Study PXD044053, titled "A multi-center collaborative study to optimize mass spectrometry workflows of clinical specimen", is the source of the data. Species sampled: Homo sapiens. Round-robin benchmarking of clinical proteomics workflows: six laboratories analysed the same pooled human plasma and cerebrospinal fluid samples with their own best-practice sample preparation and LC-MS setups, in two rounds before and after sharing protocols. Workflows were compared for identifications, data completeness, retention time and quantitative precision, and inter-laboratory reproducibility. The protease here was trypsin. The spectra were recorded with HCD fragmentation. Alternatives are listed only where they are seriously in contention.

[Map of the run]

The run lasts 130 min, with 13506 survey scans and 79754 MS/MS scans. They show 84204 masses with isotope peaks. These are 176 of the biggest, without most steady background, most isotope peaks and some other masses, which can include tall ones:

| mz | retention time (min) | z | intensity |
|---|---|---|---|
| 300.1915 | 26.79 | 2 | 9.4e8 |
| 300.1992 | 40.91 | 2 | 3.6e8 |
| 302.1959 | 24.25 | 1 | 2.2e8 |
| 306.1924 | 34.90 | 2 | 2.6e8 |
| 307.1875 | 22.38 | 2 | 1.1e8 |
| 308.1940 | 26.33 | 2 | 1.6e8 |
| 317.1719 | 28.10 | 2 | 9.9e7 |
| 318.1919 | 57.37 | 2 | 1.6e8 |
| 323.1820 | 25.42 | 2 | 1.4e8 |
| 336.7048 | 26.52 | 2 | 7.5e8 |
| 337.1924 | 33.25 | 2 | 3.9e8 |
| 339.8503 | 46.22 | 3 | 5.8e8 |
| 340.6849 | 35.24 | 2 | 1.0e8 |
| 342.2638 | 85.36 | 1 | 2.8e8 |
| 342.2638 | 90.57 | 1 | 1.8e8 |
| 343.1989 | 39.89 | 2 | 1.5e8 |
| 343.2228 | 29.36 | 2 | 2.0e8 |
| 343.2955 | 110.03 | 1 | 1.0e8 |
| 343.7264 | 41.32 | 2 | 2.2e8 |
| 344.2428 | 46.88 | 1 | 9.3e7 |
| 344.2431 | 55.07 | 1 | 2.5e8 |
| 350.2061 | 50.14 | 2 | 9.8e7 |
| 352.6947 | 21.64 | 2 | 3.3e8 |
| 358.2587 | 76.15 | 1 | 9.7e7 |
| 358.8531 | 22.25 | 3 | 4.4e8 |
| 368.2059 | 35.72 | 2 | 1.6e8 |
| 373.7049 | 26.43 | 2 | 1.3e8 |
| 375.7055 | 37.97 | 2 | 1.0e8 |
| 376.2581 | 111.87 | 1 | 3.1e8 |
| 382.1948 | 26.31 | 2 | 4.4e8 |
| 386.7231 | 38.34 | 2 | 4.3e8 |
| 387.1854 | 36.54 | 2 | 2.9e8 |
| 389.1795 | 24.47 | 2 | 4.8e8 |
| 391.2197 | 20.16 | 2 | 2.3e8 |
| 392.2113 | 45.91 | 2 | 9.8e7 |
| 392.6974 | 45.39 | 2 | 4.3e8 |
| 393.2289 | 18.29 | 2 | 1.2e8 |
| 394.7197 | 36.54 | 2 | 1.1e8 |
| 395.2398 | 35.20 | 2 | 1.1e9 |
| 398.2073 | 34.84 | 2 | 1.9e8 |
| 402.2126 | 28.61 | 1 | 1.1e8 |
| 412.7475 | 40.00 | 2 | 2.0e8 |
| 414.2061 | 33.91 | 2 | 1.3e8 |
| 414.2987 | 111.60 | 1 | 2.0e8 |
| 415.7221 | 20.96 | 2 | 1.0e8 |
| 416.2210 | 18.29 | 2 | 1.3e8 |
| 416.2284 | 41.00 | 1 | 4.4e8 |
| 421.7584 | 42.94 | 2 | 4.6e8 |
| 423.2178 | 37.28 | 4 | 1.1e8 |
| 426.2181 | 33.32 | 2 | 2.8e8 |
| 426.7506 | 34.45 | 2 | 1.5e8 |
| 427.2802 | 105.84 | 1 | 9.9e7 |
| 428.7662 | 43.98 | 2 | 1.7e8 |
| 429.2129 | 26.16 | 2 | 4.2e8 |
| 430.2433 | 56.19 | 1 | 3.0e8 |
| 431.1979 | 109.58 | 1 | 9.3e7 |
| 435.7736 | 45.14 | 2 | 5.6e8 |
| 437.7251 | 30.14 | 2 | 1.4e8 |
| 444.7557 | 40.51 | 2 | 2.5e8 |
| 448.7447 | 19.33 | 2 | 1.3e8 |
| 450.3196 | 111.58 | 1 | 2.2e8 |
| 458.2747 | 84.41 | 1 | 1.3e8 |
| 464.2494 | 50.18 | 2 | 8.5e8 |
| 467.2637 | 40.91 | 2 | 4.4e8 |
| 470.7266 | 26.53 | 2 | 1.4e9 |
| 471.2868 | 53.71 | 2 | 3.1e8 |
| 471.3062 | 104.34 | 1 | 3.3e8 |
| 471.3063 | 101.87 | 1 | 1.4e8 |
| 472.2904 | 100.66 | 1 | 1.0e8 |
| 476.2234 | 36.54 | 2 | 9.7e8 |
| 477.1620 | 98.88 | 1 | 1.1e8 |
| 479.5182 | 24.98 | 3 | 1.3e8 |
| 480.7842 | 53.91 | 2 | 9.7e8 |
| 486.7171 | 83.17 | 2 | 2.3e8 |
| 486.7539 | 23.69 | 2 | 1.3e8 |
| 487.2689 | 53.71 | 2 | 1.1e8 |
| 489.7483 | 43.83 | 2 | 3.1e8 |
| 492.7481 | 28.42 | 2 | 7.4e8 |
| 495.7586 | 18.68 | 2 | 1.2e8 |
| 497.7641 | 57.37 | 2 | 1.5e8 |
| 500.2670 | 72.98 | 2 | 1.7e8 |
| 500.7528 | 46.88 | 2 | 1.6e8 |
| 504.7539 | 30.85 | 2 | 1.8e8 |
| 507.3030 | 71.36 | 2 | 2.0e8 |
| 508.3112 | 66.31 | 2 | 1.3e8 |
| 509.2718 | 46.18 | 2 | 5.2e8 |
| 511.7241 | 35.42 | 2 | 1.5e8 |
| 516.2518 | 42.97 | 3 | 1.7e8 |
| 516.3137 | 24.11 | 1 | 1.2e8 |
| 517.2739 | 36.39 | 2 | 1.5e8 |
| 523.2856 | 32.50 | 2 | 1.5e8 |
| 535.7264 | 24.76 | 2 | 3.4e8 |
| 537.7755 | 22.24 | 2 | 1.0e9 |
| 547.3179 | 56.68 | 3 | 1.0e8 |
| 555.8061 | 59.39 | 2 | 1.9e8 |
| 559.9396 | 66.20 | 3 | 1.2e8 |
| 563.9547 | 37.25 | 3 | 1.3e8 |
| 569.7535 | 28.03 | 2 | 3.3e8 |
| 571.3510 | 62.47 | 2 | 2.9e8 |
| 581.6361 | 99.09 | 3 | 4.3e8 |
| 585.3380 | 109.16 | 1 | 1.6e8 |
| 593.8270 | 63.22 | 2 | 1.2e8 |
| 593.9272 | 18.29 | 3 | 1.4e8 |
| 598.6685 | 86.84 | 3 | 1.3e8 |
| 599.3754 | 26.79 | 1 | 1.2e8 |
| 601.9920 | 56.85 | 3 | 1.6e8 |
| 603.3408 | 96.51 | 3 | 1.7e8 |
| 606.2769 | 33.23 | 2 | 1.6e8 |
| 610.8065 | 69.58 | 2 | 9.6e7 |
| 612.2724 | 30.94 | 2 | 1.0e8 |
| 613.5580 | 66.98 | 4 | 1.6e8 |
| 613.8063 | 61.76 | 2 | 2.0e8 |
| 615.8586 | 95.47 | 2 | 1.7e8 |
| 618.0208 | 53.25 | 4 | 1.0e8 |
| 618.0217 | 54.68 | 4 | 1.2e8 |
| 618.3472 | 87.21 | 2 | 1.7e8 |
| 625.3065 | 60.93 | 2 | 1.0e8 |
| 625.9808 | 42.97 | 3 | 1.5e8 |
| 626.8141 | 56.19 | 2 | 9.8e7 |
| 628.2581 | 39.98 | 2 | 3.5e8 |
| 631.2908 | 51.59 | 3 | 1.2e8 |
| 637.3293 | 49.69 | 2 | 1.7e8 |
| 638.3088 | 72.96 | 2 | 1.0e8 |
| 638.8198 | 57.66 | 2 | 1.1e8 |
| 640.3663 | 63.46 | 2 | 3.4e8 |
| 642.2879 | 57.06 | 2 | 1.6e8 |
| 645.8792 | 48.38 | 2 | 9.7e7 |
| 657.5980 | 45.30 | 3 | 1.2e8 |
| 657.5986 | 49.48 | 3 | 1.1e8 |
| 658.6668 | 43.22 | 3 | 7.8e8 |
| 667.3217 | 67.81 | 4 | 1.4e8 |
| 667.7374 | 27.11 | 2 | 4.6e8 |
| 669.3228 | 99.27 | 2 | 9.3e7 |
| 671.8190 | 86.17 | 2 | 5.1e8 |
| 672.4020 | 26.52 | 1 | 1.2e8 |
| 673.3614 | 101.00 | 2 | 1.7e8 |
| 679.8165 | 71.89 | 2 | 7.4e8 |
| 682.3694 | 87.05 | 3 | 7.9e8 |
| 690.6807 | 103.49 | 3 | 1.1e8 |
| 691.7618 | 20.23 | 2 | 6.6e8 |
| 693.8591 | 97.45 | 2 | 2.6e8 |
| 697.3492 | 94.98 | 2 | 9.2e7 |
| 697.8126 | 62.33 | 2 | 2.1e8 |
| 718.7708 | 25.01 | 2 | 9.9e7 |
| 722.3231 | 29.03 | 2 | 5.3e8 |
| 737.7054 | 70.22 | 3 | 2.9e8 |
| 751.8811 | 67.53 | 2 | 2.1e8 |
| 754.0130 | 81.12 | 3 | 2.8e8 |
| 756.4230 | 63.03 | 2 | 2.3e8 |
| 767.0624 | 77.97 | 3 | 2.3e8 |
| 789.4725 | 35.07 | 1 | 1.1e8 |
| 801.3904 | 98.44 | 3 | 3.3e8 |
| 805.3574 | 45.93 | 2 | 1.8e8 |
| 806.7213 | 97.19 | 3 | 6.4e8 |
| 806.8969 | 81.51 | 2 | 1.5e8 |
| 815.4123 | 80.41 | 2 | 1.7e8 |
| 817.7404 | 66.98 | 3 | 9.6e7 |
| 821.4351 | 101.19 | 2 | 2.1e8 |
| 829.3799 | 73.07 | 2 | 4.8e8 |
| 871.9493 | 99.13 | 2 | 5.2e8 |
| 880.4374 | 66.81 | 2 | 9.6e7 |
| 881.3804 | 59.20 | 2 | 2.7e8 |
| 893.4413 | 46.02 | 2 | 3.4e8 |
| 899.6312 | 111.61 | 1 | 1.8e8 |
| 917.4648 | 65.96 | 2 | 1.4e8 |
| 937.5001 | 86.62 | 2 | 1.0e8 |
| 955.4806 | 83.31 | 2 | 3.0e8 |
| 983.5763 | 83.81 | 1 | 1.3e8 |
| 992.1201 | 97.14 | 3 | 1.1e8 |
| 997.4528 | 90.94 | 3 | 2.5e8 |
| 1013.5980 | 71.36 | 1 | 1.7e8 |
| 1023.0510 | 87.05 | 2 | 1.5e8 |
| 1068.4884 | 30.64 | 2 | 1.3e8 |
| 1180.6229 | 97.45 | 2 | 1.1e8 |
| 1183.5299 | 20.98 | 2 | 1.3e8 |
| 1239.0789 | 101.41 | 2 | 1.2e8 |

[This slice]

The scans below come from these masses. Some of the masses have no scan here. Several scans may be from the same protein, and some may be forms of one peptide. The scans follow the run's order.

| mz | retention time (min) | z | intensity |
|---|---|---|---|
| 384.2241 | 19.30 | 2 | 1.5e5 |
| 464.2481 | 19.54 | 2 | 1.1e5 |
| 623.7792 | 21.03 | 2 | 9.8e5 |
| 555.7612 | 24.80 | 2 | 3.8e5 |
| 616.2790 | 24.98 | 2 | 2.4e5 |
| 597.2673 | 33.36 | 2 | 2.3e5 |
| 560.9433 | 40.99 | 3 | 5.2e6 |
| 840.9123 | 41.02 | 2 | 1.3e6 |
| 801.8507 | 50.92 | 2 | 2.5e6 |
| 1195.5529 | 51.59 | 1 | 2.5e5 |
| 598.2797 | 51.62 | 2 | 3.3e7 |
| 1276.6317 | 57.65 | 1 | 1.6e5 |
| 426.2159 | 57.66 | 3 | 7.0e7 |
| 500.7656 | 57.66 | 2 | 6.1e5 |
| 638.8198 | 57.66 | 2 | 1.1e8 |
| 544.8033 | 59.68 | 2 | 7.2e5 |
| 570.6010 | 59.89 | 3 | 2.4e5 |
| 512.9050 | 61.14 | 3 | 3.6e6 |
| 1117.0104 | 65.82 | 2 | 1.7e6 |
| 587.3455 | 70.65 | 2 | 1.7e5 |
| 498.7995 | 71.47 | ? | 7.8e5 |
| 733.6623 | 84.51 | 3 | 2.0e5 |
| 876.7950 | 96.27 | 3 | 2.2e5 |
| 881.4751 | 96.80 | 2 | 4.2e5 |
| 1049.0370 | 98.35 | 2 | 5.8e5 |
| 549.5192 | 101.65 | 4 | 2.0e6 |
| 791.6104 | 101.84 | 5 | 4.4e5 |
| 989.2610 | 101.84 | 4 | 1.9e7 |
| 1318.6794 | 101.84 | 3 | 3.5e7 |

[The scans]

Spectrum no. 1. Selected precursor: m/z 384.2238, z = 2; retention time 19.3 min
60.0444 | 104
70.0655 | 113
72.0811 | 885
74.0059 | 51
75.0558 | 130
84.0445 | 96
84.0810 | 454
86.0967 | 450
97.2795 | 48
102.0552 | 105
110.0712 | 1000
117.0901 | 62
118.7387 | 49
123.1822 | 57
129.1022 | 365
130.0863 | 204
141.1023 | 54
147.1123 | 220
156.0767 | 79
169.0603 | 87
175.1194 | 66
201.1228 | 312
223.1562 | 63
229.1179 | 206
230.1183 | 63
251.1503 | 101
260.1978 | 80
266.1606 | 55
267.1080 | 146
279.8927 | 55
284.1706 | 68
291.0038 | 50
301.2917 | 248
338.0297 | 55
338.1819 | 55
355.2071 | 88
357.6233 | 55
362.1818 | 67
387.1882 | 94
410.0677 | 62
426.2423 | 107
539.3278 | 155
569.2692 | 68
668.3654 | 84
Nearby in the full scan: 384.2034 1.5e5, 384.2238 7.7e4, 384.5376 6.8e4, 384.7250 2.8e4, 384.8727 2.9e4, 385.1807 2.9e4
Explained peaks: Imm-H at 110.07; Imm-V at 72.08; Imm-K-NH3 at 84.08; Imm-L/I at 86.10; y1-H2O at 129.10; a2 at 201.12; y1 at 147.11; b2 at 229.12; y1-NH3 at 130.09; y5 at 539.33; y4 at 426.24; Imm-E at 102.06; Imm-E-H2O at 84.04; y3 at 355.21; y6 at 668.37; y2 at 284.17; y2-H2O at 266.16; y3-NH3 at 338.18
Candidate: VELAAHK
Certainty: high, 99%
Close rivals: -
From: Sulfhydryl oxidase 2 (QSOX2, Q6ZRP7)

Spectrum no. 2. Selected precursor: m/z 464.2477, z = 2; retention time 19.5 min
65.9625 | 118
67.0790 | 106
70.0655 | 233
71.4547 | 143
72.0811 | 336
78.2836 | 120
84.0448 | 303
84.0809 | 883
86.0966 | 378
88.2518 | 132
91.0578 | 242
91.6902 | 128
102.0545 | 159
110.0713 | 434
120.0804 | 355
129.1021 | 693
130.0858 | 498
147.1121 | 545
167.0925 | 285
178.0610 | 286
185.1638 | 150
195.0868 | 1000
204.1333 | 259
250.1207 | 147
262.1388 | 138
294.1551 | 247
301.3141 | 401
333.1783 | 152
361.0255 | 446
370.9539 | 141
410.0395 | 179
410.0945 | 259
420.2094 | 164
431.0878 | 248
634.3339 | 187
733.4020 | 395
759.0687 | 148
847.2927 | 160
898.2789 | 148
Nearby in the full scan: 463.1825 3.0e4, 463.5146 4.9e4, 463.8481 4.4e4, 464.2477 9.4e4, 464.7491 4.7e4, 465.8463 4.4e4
Explained peaks: b2 at 195.09; Imm-K-NH3 at 84.08; y1-H2O at 129.10; y1 at 147.11; y1-NH3 at 130.09; Imm-H at 110.07; y7 at 733.40; Imm-L/I at 86.10; Imm-V at 72.08; a2 at 167.09; b3 at 294.16; y6 at 634.33; y4 at 420.21; y3 at 333.18; y2 at 262.14
Candidate: GHVTISADK
Certainty: high, 99%
Close rivals: -
From: Immunoglobulin heavy variable 5-10-1 (IGHV5-10-1, A0A0J9YXX1)

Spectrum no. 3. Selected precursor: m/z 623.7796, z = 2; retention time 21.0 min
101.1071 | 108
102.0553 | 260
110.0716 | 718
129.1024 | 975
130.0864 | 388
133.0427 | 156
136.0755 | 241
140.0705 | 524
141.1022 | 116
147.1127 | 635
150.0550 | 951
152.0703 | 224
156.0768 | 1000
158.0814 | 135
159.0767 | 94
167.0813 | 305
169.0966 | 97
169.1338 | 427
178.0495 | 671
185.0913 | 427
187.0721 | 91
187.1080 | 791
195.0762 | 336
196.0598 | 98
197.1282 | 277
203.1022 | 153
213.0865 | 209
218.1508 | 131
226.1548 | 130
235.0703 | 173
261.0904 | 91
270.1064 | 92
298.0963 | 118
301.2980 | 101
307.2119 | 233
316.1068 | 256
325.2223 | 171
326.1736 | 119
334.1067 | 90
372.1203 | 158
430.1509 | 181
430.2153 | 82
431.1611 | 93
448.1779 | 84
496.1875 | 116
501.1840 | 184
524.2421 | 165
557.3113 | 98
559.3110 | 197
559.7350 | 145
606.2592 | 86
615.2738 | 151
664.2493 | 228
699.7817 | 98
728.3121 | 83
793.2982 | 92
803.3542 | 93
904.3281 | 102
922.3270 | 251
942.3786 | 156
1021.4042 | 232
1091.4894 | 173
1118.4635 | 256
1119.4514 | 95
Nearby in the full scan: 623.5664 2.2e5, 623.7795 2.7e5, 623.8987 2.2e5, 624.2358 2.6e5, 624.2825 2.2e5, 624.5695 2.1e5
Explained peaks: y1 at 156.08; Imm-H at 110.07; Imm-E at 102.06; y2 at 316.11; y9 at 1118.46; y7 at 922.33; Imm-Y at 136.08; b3-H2O at 307.21; y8 at 1021.40; y5 at 664.25; y4 at 501.18; y3 at 430.15; b9 at 1091.49; b3 at 325.22; Imm-C(cam) at 133.04; precursor-NH3^2 at 615.27; y9^2 at 559.74; b2 at 226.15; int. PVE at 326.17; y2-H2O at 298.10; a1 at 101.11; y7-H2O at 904.33; y6 at 793.30
Candidate: KPVEEYANC[+57.0215]H
Certainty: high, 99%
Close rivals: -
From: Serotransferrin (TF, P02787)

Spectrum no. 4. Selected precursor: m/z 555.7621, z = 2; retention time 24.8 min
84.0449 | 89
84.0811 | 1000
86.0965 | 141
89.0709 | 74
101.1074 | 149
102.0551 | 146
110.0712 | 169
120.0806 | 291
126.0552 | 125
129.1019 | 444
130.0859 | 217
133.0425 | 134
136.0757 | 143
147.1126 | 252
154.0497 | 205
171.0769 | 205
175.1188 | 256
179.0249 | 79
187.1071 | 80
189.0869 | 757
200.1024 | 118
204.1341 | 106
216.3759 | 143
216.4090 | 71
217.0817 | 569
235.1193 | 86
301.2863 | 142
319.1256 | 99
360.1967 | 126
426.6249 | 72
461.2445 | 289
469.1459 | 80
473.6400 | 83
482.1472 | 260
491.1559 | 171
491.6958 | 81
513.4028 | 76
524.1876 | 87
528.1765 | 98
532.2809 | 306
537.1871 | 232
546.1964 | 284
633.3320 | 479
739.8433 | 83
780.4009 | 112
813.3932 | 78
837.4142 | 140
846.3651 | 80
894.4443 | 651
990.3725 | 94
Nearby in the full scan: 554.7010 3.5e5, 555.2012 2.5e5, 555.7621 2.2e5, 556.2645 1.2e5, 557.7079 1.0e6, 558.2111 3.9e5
Explained peaks: a2 at 189.09; y9 at 894.44; b2 at 217.08; y6 at 633.33; y5 at 532.28; Imm-F at 120.08; y4 at 461.24; y1 at 175.12; Imm-E at 102.06; y8 at 837.41; y3 at 360.20; y7 at 780.40; Imm-E-H2O at 84.04
Candidate: SEGGFTATGQR
Certainty: high, 99%
Close rivals: -
From: Extracellular matrix protein 1 (ECM1, Q16610)

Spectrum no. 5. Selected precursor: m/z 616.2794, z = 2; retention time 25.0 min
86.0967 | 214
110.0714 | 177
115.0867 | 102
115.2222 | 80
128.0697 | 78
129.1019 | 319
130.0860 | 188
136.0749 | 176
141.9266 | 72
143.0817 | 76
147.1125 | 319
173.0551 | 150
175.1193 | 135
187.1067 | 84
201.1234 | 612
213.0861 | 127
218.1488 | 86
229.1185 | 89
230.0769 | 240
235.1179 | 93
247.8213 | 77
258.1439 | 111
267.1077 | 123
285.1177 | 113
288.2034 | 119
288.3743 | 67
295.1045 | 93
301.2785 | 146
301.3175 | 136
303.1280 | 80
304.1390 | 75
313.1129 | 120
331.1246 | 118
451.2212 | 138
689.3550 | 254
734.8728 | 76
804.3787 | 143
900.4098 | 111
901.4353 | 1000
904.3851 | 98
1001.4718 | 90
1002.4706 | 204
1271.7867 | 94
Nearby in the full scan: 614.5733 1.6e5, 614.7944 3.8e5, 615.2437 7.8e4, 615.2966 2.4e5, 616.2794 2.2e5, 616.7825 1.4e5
Explained peaks: y8 at 901.44; y6 at 689.36; b3 at 230.08; Imm-L/I at 86.10; b2 at 173.06; y7 at 804.38; y8^2 at 451.22; y1 at 175.12; int. PD at 213.09; b4-H2O at 313.11; y2 at 288.20; b4 at 331.12; a4 at 303.13
Candidate: DGGTPDSGQELR
Certainty: high, 99%
Close rivals: -
From: G-protein coupled receptor 37-like 1 (GPR37L1, O60883)

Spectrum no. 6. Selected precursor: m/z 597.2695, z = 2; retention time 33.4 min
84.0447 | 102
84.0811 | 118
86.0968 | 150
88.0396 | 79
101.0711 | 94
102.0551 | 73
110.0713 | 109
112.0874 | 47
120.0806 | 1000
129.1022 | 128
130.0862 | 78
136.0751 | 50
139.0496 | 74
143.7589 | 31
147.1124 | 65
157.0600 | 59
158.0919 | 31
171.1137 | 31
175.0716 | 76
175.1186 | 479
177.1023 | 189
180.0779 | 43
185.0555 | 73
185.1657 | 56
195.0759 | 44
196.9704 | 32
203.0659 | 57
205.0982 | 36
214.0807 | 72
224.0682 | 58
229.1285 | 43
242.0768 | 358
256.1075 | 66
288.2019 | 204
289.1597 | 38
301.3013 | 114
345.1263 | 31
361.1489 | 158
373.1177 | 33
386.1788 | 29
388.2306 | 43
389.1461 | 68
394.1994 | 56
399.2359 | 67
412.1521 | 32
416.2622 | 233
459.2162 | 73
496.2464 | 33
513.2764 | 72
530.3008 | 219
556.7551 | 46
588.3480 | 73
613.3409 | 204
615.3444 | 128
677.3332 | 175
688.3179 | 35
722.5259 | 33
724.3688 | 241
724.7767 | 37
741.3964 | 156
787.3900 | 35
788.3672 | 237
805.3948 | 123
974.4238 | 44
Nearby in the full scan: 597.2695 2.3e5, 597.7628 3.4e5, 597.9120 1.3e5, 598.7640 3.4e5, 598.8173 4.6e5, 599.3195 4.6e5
Explained peaks: no assignments
Candidate: no reliable match

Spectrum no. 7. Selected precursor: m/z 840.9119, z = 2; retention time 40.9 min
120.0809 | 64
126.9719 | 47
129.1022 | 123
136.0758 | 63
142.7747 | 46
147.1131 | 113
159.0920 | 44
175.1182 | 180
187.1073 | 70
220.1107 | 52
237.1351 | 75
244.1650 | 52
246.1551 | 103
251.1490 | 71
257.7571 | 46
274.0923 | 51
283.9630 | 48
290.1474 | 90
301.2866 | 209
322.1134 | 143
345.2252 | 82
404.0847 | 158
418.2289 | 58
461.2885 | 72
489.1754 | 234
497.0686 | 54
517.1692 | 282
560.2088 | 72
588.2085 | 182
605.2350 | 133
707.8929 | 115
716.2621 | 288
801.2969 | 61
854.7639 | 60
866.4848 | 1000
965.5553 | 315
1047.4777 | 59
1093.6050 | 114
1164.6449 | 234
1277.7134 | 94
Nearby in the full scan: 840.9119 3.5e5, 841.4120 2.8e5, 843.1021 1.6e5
Explained peaks: y8 at 866.48; y9 at 965.56; b6 at 716.26; b4 at 517.17; y11 at 1164.64; a4 at 489.18; b5 at 588.21; y1 at 175.12; b3 at 404.08; y13^2 at 707.89; y10 at 1093.61; y2 at 246.16; y12 at 1277.71; y3 at 345.23; a5 at 560.21; int. HL at 251.15
Candidate: DC[+47.9847]HLAQVPSHTVVAR
Certainty: fairly high, 90%
Close rivals: -
From: Serotransferrin (TF, P02787)

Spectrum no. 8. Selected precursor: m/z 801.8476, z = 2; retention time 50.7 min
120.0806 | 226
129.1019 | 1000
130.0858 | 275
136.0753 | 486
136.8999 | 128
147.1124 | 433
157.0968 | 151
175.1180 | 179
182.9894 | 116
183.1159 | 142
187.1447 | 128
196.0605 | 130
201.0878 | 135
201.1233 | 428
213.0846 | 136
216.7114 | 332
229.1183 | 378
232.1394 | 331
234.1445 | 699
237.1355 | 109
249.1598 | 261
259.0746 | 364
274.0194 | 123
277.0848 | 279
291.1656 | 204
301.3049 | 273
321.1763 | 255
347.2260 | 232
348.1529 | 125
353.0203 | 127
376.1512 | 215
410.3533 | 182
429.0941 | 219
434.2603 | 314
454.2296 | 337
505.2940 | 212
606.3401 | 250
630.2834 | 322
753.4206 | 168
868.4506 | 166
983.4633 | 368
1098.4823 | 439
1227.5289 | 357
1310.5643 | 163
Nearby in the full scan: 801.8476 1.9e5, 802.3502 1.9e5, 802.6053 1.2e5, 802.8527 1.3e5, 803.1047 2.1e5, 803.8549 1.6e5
Explained peaks: y1-H2O at 129.10; y2 at 234.14; y10 at 1098.48; y1 at 147.11; a2 at 201.12; b2 at 229.12; y9 at 983.46; int. EM[+15.9949]-H2O at 259.07; y11 at 1227.53; y4 at 434.26; int. EM[+15.9949] at 277.08; y1-NH3 at 130.09; y6 at 606.34; y3 at 347.23; Imm-F at 120.08; b3 at 376.15; y5 at 505.29; y7 at 753.42; y8 at 868.45; y12-CH4SO at 1310.56; a3 at 348.15
Candidate: VEM[+15.9949]EDDDFTASLSK
Certainty: high, 99%
Close rivals: -
From: Voltage-dependent calcium channel subunit alpha-2/delta-1 (CACNA2D1, P54289)

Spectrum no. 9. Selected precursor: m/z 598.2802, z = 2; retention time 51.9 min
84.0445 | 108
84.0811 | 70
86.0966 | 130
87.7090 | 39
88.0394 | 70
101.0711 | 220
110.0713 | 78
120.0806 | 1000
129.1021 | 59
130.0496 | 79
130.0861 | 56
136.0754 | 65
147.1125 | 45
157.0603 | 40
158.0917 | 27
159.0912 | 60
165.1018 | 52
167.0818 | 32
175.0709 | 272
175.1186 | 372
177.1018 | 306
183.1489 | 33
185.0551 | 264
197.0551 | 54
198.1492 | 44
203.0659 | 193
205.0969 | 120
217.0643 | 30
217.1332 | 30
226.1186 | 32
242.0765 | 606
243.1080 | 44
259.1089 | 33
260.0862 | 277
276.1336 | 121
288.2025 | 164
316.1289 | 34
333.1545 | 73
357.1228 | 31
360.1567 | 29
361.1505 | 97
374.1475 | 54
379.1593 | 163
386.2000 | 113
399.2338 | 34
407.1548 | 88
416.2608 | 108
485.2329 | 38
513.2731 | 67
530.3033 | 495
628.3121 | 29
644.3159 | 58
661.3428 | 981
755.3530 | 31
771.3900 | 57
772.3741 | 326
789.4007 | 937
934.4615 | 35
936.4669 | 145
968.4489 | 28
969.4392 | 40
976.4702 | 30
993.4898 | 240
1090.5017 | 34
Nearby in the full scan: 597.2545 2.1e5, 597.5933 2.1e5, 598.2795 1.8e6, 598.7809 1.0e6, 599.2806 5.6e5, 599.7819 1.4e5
Explained peaks: Imm-F at 120.08; y5 at 661.34; y6 at 789.40; b3-H2O at 242.08; y4 at 530.30; y1 at 175.12; y6-NH3 at 772.37; int. GF-CO at 177.10; b3 at 260.09; a2 at 175.07; b2-H2O at 185.06; y8 at 993.49; Imm-Q at 101.07; b2 at 203.07; y2 at 288.20; a4 at 379.16; y7 at 936.47; Imm-L/I at 86.10; int. FQ at 276.13; int. GF at 205.10; Imm-Q-NH3 at 84.04; y3 at 416.26; b4 at 407.15; int. GFQ at 333.15; a1 at 88.04; y4-NH3 at 513.27; y5-NH3 at 644.32; int. QMN at 374.15; int. NQ at 243.11; y3-NH3 at 399.23; y8-NH3 at 976.47; y1-NH3 at 158.09
Candidate: DSGFQMNQLR
Certainty: high, 99%
Close rivals: -
From: Serotransferrin (TF, P02787)

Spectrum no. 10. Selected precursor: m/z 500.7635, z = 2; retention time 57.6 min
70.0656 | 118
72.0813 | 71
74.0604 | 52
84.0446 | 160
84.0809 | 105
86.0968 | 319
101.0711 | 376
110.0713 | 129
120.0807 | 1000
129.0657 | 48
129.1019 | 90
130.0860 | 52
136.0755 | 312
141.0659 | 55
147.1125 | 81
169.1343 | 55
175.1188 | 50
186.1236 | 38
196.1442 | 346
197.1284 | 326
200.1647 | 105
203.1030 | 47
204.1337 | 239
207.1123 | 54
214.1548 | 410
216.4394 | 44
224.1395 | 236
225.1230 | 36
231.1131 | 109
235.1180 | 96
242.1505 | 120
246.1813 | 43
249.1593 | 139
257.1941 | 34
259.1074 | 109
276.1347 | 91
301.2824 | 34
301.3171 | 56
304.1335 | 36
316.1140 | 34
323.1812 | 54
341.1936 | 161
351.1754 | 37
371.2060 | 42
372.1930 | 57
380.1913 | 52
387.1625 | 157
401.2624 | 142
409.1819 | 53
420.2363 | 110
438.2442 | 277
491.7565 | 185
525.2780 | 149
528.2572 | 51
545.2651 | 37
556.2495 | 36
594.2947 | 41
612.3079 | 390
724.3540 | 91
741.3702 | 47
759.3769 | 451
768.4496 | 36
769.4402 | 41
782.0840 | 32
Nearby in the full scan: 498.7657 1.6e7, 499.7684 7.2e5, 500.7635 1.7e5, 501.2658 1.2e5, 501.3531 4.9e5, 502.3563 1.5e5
Explained peaks: Imm-F at 120.08; y7 at 759.38; a2 at 214.15; y6 at 612.31; a1 at 101.07; Imm-L/I at 86.10; y4 at 438.24; y2 at 204.13; b2-H2O at 224.14; precursor-H2O^2 at 491.76; y3 at 341.19; Imm-Q-NH3 at 84.04; y5 at 525.28; Imm-H at 110.07; b2 at 242.15; Imm-P at 70.07; y4-H2O at 420.24; Imm-K-NH3 at 84.08; int. PH at 235.12; y1-H2O at 129.10; y1 at 147.11; b3-NH3 at 372.19; y3-H2O at 323.18; int. SSPH at 409.18; y1-NH3 at 130.09; y7^2 at 380.19; y7-H2O at 741.37; b3-H2O at 371.21; y6-H2O at 594.29; y2-H2O at 186.12; b5-H2O at 545.27; b2-NH3 at 225.12
Candidate: QLFSSPHGK
Certainty: high, 99%
Close rivals: -
From: Serotransferrin (TF, P02787)

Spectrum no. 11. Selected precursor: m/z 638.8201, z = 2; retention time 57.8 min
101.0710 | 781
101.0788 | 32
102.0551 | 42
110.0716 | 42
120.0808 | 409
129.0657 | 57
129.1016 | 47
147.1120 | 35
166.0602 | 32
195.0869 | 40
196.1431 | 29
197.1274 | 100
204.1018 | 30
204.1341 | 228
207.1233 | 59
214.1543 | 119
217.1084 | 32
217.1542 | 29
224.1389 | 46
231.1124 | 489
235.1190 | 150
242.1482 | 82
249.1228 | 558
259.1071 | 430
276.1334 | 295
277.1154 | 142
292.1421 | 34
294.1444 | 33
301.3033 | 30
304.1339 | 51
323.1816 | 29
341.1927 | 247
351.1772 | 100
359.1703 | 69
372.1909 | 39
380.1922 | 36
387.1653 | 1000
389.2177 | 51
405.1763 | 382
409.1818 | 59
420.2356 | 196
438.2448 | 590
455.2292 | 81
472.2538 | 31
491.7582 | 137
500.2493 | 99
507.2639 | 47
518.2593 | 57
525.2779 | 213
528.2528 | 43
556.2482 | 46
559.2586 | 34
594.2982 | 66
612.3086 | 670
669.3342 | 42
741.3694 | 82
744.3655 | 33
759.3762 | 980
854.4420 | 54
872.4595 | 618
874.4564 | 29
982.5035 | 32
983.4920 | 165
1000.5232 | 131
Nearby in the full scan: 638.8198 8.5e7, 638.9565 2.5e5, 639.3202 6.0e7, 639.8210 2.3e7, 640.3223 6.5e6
Compared with scan 10, the neutral mass is about 276.11 Da heavier. The two peak together, so the shorter may have broken off the longer in the ion source. Recurring here: scan 10's y1, y2, y3, y4, y5, y6, y7 and y7^2. Shifted by that mass: that scan's b2 to 518.26 (b4 here).
Explained peaks: b3-H2O at 387.17; y7 at 759.38; Imm-Q at 101.07; y6 at 612.31; y8 at 872.46; y4 at 438.24; a2 at 249.12; b2-H2O at 259.11; Imm-F at 120.08; b3 at 405.18; int. FQ at 276.13; y3 at 341.19; y2 at 204.13; y5 at 525.28; y4-H2O at 420.24; y9-NH3 at 983.49; int. PH at 235.12; b2 at 277.12; y9-H2O^2 at 491.76; y9 at 1000.52; int. QL-CO at 214.15; b4-H2O at 500.25; int. QL at 242.15; y7-H2O at 741.37; y6-H2O at 594.30; int. PH-CO at 207.12; int. SSPH at 409.18; b4 at 518.26; y8-H2O at 854.44; int. FQL at 389.22; y5-H2O at 507.26; y1-H2O at 129.10; b9-H2O^2 at 528.25; a1 at 102.06; Imm-H at 110.07; int. HG at 195.09; y7^2 at 380.19; y1 at 147.11; int. PHG at 292.14; y9-H2O at 982.50; y3-H2O at 323.18
Candidate: EFQLFSSPHGK
Certainty: high, 99%
Close rivals: -
From: Serotransferrin (TF, P02787)

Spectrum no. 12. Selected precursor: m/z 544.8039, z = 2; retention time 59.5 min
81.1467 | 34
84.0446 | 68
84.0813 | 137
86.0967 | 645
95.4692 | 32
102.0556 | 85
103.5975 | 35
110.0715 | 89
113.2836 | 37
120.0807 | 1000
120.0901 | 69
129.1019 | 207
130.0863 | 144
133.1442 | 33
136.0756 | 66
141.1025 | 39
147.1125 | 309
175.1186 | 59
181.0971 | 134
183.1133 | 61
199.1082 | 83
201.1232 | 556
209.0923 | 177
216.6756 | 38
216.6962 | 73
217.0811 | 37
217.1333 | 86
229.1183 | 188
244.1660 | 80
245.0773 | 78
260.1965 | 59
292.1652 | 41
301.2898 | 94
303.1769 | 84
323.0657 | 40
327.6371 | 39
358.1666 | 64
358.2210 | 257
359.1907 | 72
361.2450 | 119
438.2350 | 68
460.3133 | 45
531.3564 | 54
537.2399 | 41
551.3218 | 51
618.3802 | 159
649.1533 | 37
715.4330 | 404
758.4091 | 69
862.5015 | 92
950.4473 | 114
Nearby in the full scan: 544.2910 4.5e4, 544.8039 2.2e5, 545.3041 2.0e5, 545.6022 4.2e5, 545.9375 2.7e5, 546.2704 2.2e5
Explained peaks: Imm-F at 120.08; Imm-L/I at 86.10; int. VT at 201.12; y7 at 715.43; y1 at 147.11; y7^2 at 358.22; y1-H2O at 129.10; b2-H2O at 209.09; y6 at 618.38; y1-NH3 at 130.09; Imm-K-NH3 at 84.08; y3 at 361.25; y8 at 862.50; a1 at 102.06; a2 at 199.11; int. SAVT at 359.19; Imm-E-H2O at 84.04; int. VT-H2O at 183.11; y2 at 260.20; y4 at 460.31
Candidate: EPFPSAVTIK
Certainty: high, 99%
Close rivals: -
From: Voltage-dependent calcium channel subunit alpha-2/delta-1 (CACNA2D1, P54289)

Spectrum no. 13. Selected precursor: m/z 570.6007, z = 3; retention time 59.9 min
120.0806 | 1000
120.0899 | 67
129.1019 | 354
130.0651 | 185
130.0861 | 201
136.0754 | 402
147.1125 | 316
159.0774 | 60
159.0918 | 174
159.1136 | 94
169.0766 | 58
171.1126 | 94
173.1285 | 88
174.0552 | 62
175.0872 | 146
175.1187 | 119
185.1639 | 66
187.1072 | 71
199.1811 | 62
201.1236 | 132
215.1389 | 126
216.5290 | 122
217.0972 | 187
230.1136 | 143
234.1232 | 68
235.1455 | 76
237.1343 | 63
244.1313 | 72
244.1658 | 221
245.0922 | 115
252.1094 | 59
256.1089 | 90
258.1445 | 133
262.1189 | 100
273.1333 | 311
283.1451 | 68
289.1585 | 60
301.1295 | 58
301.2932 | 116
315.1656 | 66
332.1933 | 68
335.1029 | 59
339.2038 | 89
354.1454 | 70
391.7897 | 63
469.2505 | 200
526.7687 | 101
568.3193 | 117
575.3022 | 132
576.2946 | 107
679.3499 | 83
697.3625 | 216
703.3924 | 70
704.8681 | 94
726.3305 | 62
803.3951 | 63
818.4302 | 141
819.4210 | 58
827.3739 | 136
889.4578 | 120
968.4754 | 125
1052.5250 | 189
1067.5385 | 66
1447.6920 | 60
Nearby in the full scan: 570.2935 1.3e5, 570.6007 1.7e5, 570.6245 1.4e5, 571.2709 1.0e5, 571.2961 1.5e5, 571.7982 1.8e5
Explained peaks: no assignments
Candidate: no confident match

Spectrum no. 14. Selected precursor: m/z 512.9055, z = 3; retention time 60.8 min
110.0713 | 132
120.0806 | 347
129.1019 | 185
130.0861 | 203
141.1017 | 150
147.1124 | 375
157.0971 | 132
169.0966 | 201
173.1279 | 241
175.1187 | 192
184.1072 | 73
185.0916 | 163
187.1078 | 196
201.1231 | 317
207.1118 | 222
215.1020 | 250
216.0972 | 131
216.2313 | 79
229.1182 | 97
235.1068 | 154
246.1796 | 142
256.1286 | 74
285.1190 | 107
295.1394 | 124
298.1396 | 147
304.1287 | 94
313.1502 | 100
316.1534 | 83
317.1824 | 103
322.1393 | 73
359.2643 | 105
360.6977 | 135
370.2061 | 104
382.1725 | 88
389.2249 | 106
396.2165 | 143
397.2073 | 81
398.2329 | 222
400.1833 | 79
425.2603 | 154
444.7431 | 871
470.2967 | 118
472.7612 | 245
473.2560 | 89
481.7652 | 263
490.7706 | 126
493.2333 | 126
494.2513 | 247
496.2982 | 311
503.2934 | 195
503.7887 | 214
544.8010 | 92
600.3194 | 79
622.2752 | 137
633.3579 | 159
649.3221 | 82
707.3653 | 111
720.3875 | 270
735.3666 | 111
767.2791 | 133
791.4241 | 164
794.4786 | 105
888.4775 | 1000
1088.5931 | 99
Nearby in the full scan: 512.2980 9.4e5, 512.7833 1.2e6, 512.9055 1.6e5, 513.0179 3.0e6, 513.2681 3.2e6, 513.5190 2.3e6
Explained peaks: b3 at 216.10; y5^2 at 316.15
Candidate: TGGTNISSTSEPKEE
Certainty: low, 40%
Close rivals: NRSPTKDMDSEEK [very low, 10%]
The fragments do not clearly separate these candidates.
From: Extracellular matrix protein 1 (ECM1, Q16610), if the peptide is right

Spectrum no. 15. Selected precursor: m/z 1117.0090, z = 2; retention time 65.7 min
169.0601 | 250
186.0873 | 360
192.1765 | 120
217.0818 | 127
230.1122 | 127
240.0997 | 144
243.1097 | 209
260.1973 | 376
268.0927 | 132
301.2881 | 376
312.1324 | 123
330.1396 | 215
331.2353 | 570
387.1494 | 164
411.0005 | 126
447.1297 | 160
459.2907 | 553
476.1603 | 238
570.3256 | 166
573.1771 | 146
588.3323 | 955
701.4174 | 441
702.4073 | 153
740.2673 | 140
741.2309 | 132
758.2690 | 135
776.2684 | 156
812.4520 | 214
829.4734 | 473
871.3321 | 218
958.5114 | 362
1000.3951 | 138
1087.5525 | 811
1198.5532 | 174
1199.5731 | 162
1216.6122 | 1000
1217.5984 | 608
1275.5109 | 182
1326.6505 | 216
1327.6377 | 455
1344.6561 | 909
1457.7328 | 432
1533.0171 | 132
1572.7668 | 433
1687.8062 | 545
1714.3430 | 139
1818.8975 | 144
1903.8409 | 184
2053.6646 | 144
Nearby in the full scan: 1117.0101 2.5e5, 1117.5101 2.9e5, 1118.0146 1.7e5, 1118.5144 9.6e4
Explained peaks: y10 at 1216.61; y5 at 588.33; y11 at 1344.66; y9 at 1087.55; y3 at 331.24; y4 at 459.29; y14 at 1687.81; y7 at 829.47; y11-NH3 at 1327.64; y6 at 701.42; y13 at 1572.77; y12 at 1457.73; y2 at 260.20; y8 at 958.51; b2 at 186.09; b2-NH3 at 169.06; b9-H2O at 871.33; y11-H2O at 1326.65; b4 at 330.14; y7-NH3 at 812.45; b3 at 243.11; y16 at 1903.84; b12 at 1275.51; y5-H2O at 570.33; int. QEE at 387.15; y10-NH3 at 1199.57; b8 at 776.27; b10-NH3 at 1000.40; b8-H2O at 758.27; int. SE at 217.08; b4-H2O at 312.13
Candidate: GQGSSEDDLQEEEQIEQAIK
Certainty: high, 99%
Close rivals: -
From: Secretogranin-2 (SCG2, P13521)

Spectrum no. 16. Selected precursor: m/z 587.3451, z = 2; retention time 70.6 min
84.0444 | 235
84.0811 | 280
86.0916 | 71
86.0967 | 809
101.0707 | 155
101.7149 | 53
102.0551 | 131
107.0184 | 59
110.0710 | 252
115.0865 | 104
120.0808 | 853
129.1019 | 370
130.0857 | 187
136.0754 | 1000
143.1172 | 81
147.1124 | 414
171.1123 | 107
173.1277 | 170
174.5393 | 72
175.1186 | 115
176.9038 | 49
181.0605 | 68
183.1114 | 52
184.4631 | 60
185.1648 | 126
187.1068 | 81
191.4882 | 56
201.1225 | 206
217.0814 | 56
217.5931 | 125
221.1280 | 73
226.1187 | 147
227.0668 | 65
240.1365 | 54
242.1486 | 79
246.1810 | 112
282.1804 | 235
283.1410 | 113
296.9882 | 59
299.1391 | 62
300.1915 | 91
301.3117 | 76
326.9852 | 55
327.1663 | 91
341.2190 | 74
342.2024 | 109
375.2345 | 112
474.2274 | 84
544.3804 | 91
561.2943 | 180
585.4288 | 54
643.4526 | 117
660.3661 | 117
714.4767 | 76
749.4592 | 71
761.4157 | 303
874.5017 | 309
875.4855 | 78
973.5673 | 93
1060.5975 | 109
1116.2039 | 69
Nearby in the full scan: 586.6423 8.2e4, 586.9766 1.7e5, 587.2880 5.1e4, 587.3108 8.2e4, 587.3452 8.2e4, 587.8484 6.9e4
Explained peaks: Imm-L/I at 86.10; y8 at 874.50; y7 at 761.42; b3-H2O at 282.18; b2 at 201.12; y5 at 561.29; a2 at 173.13; y6 at 660.37; y1 at 175.12; y3 at 375.23; y10 at 1060.60; y9 at 973.57; b3 at 300.19; b2-H2O at 183.11
Candidate: ISVLTVADTVR
Certainty: high, 99%
Close rivals: -
From: VWFA and cache domain-containing protein 1 (CACHD1, Q5VU97)

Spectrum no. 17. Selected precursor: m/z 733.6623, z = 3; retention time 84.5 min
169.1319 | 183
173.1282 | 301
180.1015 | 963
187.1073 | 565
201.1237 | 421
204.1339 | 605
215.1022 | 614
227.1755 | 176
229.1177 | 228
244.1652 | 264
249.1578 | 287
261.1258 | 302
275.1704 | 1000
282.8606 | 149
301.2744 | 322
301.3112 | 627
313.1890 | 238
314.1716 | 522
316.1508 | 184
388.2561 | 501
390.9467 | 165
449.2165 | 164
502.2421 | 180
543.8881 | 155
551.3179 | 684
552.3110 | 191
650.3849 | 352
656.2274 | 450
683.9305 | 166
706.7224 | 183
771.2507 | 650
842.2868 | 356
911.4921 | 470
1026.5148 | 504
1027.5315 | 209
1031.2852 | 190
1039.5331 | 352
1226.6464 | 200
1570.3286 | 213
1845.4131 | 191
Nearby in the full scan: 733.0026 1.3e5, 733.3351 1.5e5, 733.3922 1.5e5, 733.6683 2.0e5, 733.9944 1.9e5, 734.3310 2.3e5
Explained peaks: y3 at 275.17; y5 at 551.32; b7 at 771.25; y2 at 204.13; y2-NH3 at 187.11; y10 at 1026.51; y4 at 388.26; y9 at 911.49; b6 at 656.23; int. SL at 201.12; b8 at 842.29; y6 at 650.38; b2 at 261.13; int. SL-CO at 173.13; int. LD at 229.12; y12 at 1226.65; int. SLD at 316.15
Candidate: IM[+15.9949]NGEADAMSLDGGFVYIAGK with an aluminium ion in place of three protons (+23.958 Da); the site is not settled
Certainty: fairly high, 90%
Close rivals: -
From: Serotransferrin (TF, P02787)

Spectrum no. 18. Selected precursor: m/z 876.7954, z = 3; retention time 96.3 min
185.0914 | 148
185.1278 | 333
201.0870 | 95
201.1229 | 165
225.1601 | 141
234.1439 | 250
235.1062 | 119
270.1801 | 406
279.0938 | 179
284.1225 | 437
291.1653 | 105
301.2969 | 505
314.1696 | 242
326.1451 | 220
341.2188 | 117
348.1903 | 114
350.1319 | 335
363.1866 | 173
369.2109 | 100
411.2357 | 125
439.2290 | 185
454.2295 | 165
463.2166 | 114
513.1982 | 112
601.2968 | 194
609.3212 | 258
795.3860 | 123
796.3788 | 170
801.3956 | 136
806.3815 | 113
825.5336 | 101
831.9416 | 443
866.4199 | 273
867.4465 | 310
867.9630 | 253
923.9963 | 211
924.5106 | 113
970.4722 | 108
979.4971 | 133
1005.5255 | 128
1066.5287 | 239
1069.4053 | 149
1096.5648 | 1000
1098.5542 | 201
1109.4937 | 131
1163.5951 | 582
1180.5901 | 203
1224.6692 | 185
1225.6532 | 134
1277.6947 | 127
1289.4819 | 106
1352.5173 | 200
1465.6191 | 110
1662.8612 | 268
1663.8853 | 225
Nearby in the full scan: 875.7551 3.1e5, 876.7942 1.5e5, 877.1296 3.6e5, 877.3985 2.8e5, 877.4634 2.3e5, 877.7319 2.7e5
Explained peaks: y10 at 1096.56; y15^2 at 831.94; b3 at 270.18; int. YDA at 350.13; y15 at 1662.86; y2 at 234.14; int. PNN at 326.15; y17^2 at 924.00; y20^2 at 1098.55; y5 at 601.30; int. PNNL at 439.23; y11 at 1224.67; y4 at 454.23; y18^2 at 1005.53; int. AYL at 348.19; int. DAYL at 463.22; int. YDAY at 513.20; y3 at 291.17
Candidate: GLVYDAYLAPNNLKPVVAEFYGSK
Certainty: fairly high, 90%
Close rivals: -
From: Serotransferrin (TF, P02787)

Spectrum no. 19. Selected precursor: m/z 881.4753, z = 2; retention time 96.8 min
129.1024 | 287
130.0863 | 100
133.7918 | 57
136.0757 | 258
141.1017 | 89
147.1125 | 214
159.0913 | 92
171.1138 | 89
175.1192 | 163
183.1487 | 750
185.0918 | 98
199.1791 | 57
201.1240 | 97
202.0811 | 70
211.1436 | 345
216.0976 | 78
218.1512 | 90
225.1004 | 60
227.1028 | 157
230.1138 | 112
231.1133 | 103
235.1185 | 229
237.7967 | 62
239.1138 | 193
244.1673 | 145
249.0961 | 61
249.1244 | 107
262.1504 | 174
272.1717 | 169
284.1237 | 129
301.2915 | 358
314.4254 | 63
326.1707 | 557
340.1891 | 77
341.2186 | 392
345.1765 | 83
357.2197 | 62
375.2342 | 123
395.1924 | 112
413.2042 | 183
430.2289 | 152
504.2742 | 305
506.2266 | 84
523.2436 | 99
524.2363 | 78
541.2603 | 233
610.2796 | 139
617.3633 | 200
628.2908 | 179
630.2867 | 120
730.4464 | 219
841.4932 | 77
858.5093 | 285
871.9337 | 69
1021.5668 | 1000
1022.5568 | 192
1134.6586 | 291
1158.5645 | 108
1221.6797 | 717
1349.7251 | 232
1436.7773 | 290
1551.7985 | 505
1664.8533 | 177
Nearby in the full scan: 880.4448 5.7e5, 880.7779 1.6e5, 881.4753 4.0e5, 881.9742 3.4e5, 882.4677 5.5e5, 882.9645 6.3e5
Explained peaks: y8 at 1021.57; a2 at 183.15; y10 at 1221.68; b3 at 326.17; y13 at 1551.80; b2 at 211.14; y4 at 504.27; y9 at 1134.66; y12 at 1436.78; y7 at 858.51; Imm-Y at 136.08; b5 at 541.26; y11 at 1349.73; y6 at 730.45; y5 at 617.36; b4 at 413.20; b6 at 628.29; y14 at 1664.85; y2 at 262.15; y1 at 175.12; b6-H2O at 610.28; y3 at 375.23; b4-H2O at 395.19; b5-H2O at 523.24; int. SI at 201.12; b5-NH3 at 524.24; int. SQ at 216.10; y3-H2O at 357.22
Candidate: PLDSQSIYQLIEISR
Certainty: high, 99%
Close rivals: -
From: Secretogranin-2 (SCG2, P13521)

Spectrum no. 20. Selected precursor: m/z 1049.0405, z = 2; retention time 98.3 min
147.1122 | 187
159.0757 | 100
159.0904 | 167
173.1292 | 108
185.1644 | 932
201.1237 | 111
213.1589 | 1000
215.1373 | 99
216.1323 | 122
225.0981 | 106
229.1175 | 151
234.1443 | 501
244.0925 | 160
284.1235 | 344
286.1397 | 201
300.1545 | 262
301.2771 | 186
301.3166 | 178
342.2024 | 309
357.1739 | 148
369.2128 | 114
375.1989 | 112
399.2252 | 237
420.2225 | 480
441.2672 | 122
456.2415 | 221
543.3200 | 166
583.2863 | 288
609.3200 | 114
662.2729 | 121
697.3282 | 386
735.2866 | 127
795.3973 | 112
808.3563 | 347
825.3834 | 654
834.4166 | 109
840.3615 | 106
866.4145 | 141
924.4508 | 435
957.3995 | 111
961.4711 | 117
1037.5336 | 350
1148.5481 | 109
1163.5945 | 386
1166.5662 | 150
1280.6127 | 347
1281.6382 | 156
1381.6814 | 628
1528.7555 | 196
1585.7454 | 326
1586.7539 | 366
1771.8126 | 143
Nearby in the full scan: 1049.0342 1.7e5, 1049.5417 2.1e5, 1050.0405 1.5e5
Explained peaks: b2 at 213.16; a2 at 185.16; y6 at 825.38; y11 at 1381.68; y2 at 234.14; y3 at 420.22; y7 at 924.45; y5 at 697.33; y13 M+1 at 1586.75; y8 at 1037.53; y10 at 1280.61; y6-NH3 at 808.36; y13 at 1585.75; int. LLD at 342.20; y4 at 583.29; int. LDA at 300.15; int. NELV at 456.24; y12 at 1528.76; y1 at 147.11; Imm-W at 159.09; int. NE at 244.09; int. LD at 229.12; y9 at 1166.57; int. NEL at 357.17; y15 at 1771.81; y2-H2O at 216.13; b4 at 441.27; int. LD-CO at 201.12; y9-H2O at 1148.55
Candidate: VLLDAGFTNELVQNYWSK
Certainty: high, 99%
Close rivals: -
From: Voltage-dependent calcium channel subunit alpha-2/delta-1 (CACNA2D1, P54289)

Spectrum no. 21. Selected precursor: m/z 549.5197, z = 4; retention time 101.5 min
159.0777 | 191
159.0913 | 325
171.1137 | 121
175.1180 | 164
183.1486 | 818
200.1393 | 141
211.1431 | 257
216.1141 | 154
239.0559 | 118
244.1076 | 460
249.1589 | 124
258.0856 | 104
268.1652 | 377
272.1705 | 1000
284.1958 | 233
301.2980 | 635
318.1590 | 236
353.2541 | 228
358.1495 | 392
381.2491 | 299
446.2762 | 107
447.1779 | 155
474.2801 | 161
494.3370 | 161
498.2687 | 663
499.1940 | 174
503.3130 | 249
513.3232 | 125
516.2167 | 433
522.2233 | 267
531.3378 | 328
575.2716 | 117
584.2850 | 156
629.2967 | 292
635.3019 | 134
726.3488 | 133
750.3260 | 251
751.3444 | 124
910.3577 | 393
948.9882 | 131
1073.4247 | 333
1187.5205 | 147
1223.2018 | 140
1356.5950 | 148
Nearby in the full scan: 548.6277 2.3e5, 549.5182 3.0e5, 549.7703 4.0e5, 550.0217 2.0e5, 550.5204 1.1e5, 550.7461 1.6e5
Explained peaks: y2 at 272.17; b5 at 516.22; y7 at 910.36; int. GWN at 358.15; int. PIG at 268.17; y8 at 1073.42; Imm-W at 159.09; int. IPIG at 381.25; b6 at 629.30; y4 at 522.22; y6 at 750.33; y5^2 at 318.16; int. IGL at 284.20; b2 at 159.08; b5-NH3 at 499.19; y1 at 175.12; y7-NH3^2 at 447.18; y11 at 1356.60; y5 at 635.30; b7 at 726.35
Candidate: SAGWNIPIGLLYC[+57.0215]DLPEPR + an aluminium ion in place of three protons (+23.958 Da) (site open)
Certainty: fairly high, 90%
Close rivals: -
From: Serotransferrin (TF, P02787)

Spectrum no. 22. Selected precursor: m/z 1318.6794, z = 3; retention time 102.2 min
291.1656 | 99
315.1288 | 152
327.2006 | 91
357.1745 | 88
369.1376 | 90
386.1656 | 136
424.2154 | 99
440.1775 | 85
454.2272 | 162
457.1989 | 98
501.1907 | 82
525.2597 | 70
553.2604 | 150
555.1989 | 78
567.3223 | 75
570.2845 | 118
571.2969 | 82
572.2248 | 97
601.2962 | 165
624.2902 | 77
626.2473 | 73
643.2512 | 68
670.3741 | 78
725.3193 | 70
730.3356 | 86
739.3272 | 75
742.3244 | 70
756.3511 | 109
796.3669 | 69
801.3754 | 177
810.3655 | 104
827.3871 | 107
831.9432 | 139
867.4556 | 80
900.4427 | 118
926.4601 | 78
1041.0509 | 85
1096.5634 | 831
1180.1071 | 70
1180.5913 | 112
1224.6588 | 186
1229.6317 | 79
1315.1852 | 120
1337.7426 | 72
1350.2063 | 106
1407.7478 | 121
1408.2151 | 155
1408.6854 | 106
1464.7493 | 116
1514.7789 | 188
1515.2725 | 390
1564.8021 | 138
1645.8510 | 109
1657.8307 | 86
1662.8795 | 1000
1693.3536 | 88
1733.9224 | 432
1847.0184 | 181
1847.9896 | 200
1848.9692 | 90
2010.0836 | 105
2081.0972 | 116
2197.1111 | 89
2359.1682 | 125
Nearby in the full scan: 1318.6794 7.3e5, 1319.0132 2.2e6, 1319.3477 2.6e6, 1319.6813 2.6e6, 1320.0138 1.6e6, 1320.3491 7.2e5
Relative to scan 18, the neutral mass is about 1325.65 Da heavier. Recurring here: that scan's y3, y4, y5, y10, y11, y15 and y15^2.
Explained peaks: y15 at 1662.88; y10 at 1096.56; y16 at 1733.92; y28^2 M+1 at 1515.27; y28^2 at 1514.78; y11 at 1224.66; y17 at 1847.02; y7 at 801.38; y5 at 601.30; y4 at 454.23; int. ANE at 315.13; b6-NH3 at 553.26; y15^2 at 831.94; int. AANE at 386.17; y21 at 2359.17; y8 at 900.44; b6 at 570.28; y19 at 2081.10; y15-NH3 at 1645.85; b8 at 756.35; b9 at 827.39; y25^2 at 1350.21; y18 at 2010.08; b9-NH3 at 810.37; y3 at 291.17; b5-NH3 at 424.22; b4 at 327.20; int. ADAV at 357.17; y6 at 730.34; int. EFY at 440.18; y19^2 at 1041.05; y16^2 at 867.46; y22^2 at 1229.63; b10 at 926.46; b7-NH3 at 624.29; b8-NH3 at 739.33; int. PNNLK at 567.32; y12 at 1337.74; y21^2 at 1180.11
Candidate: AIAANEADAVTLDAGLVYDAYLAPNNLKPVVAEFYGSK
Certainty: high, 99%
Close rivals: -
From: Serotransferrin (TF, P02787)

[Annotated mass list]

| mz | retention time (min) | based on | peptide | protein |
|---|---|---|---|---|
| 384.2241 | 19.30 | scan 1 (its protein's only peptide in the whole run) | VELAAHK | QSOX2 (rests on one peptide) |
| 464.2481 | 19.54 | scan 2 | GHVTISADK | IGHV5-10-1 |
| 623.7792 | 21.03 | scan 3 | KPVEEYANC[+57.0215]H | TF |
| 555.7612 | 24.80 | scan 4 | SEGGFTATGQR | ECM1 |
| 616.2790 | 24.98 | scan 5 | DGGTPDSGQELR | GPR37L1 |
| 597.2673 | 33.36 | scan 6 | unknown | - |
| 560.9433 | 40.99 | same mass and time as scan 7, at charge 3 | DC[+47.9847]HLAQVPSHTVVAR | TF |
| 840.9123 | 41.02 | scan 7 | DC[+47.9847]HLAQVPSHTVVAR | TF |
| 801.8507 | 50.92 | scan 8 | VEM[+15.9949]EDDDFTASLSK | CACNA2D1 |
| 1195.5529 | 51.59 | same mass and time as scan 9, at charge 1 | DSGFQMNQLR | TF |
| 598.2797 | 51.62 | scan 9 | DSGFQMNQLR | TF |
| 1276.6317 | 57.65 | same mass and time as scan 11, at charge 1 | EFQLFSSPHGK | TF |
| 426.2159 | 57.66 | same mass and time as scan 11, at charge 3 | EFQLFSSPHGK | TF |
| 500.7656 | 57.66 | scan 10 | QLFSSPHGK | TF |
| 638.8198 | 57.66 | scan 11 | EFQLFSSPHGK | TF |
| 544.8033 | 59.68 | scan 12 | EPFPSAVTIK | CACNA2D1 |
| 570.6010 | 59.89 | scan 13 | unknown | - |
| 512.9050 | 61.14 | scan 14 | TGGTNISSTSEPKEE (only a guess) | ECM1, if the peptide is right |
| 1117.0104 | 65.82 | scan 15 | GQGSSEDDLQEEEQIEQAIK | SCG2 |
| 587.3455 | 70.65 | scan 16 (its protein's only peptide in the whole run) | ISVLTVADTVR | CACHD1 (rests on one peptide) |
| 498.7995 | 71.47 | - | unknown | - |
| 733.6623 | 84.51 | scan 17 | IM[+15.9949]NGEADAMSLDGGFVYIAGK with an aluminium ion in place of three protons (+23.958 Da) (unlocalised) | TF |
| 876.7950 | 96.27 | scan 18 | GLVYDAYLAPNNLKPVVAEFYGSK | TF |
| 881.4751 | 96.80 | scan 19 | PLDSQSIYQLIEISR | SCG2 |
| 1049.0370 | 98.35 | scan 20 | VLLDAGFTNELVQNYWSK | CACNA2D1 |
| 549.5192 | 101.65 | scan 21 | SAGWNIPIGLLYC[+57.0215]DLPEPR + an aluminium ion in place of three protons (+23.958 Da) (site open) | TF |
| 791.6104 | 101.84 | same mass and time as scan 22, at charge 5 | AIAANEADAVTLDAGLVYDAYLAPNNLKPVVAEFYGSK | TF |
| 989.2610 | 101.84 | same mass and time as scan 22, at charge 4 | AIAANEADAVTLDAGLVYDAYLAPNNLKPVVAEFYGSK | TF |
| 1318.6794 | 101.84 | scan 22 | AIAANEADAVTLDAGLVYDAYLAPNNLKPVVAEFYGSK | TF |

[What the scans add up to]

- Scans 3, 7, 9, 10, 11, 17, 18, 21 and 22: 9 peptides of Serotransferrin (TF, P02787). These scans cover residues 70-107, 123-132, 144-162, 259-273, 300-310, 400-420 and 588-597 of its 698 residues.
- Scans 8, 12 and 20: 3 peptides of Voltage-dependent calcium channel subunit alpha-2/delta-1 (CACNA2D1, P54289). These scans cover residues 25-34, 705-722 and 958-971 of its 1103 residues.
- Scans 15 and 19: 2 peptides of Secretogranin-2 (SCG2, P13521). These scans cover residues 342-356 and 529-548 of its 617 residues.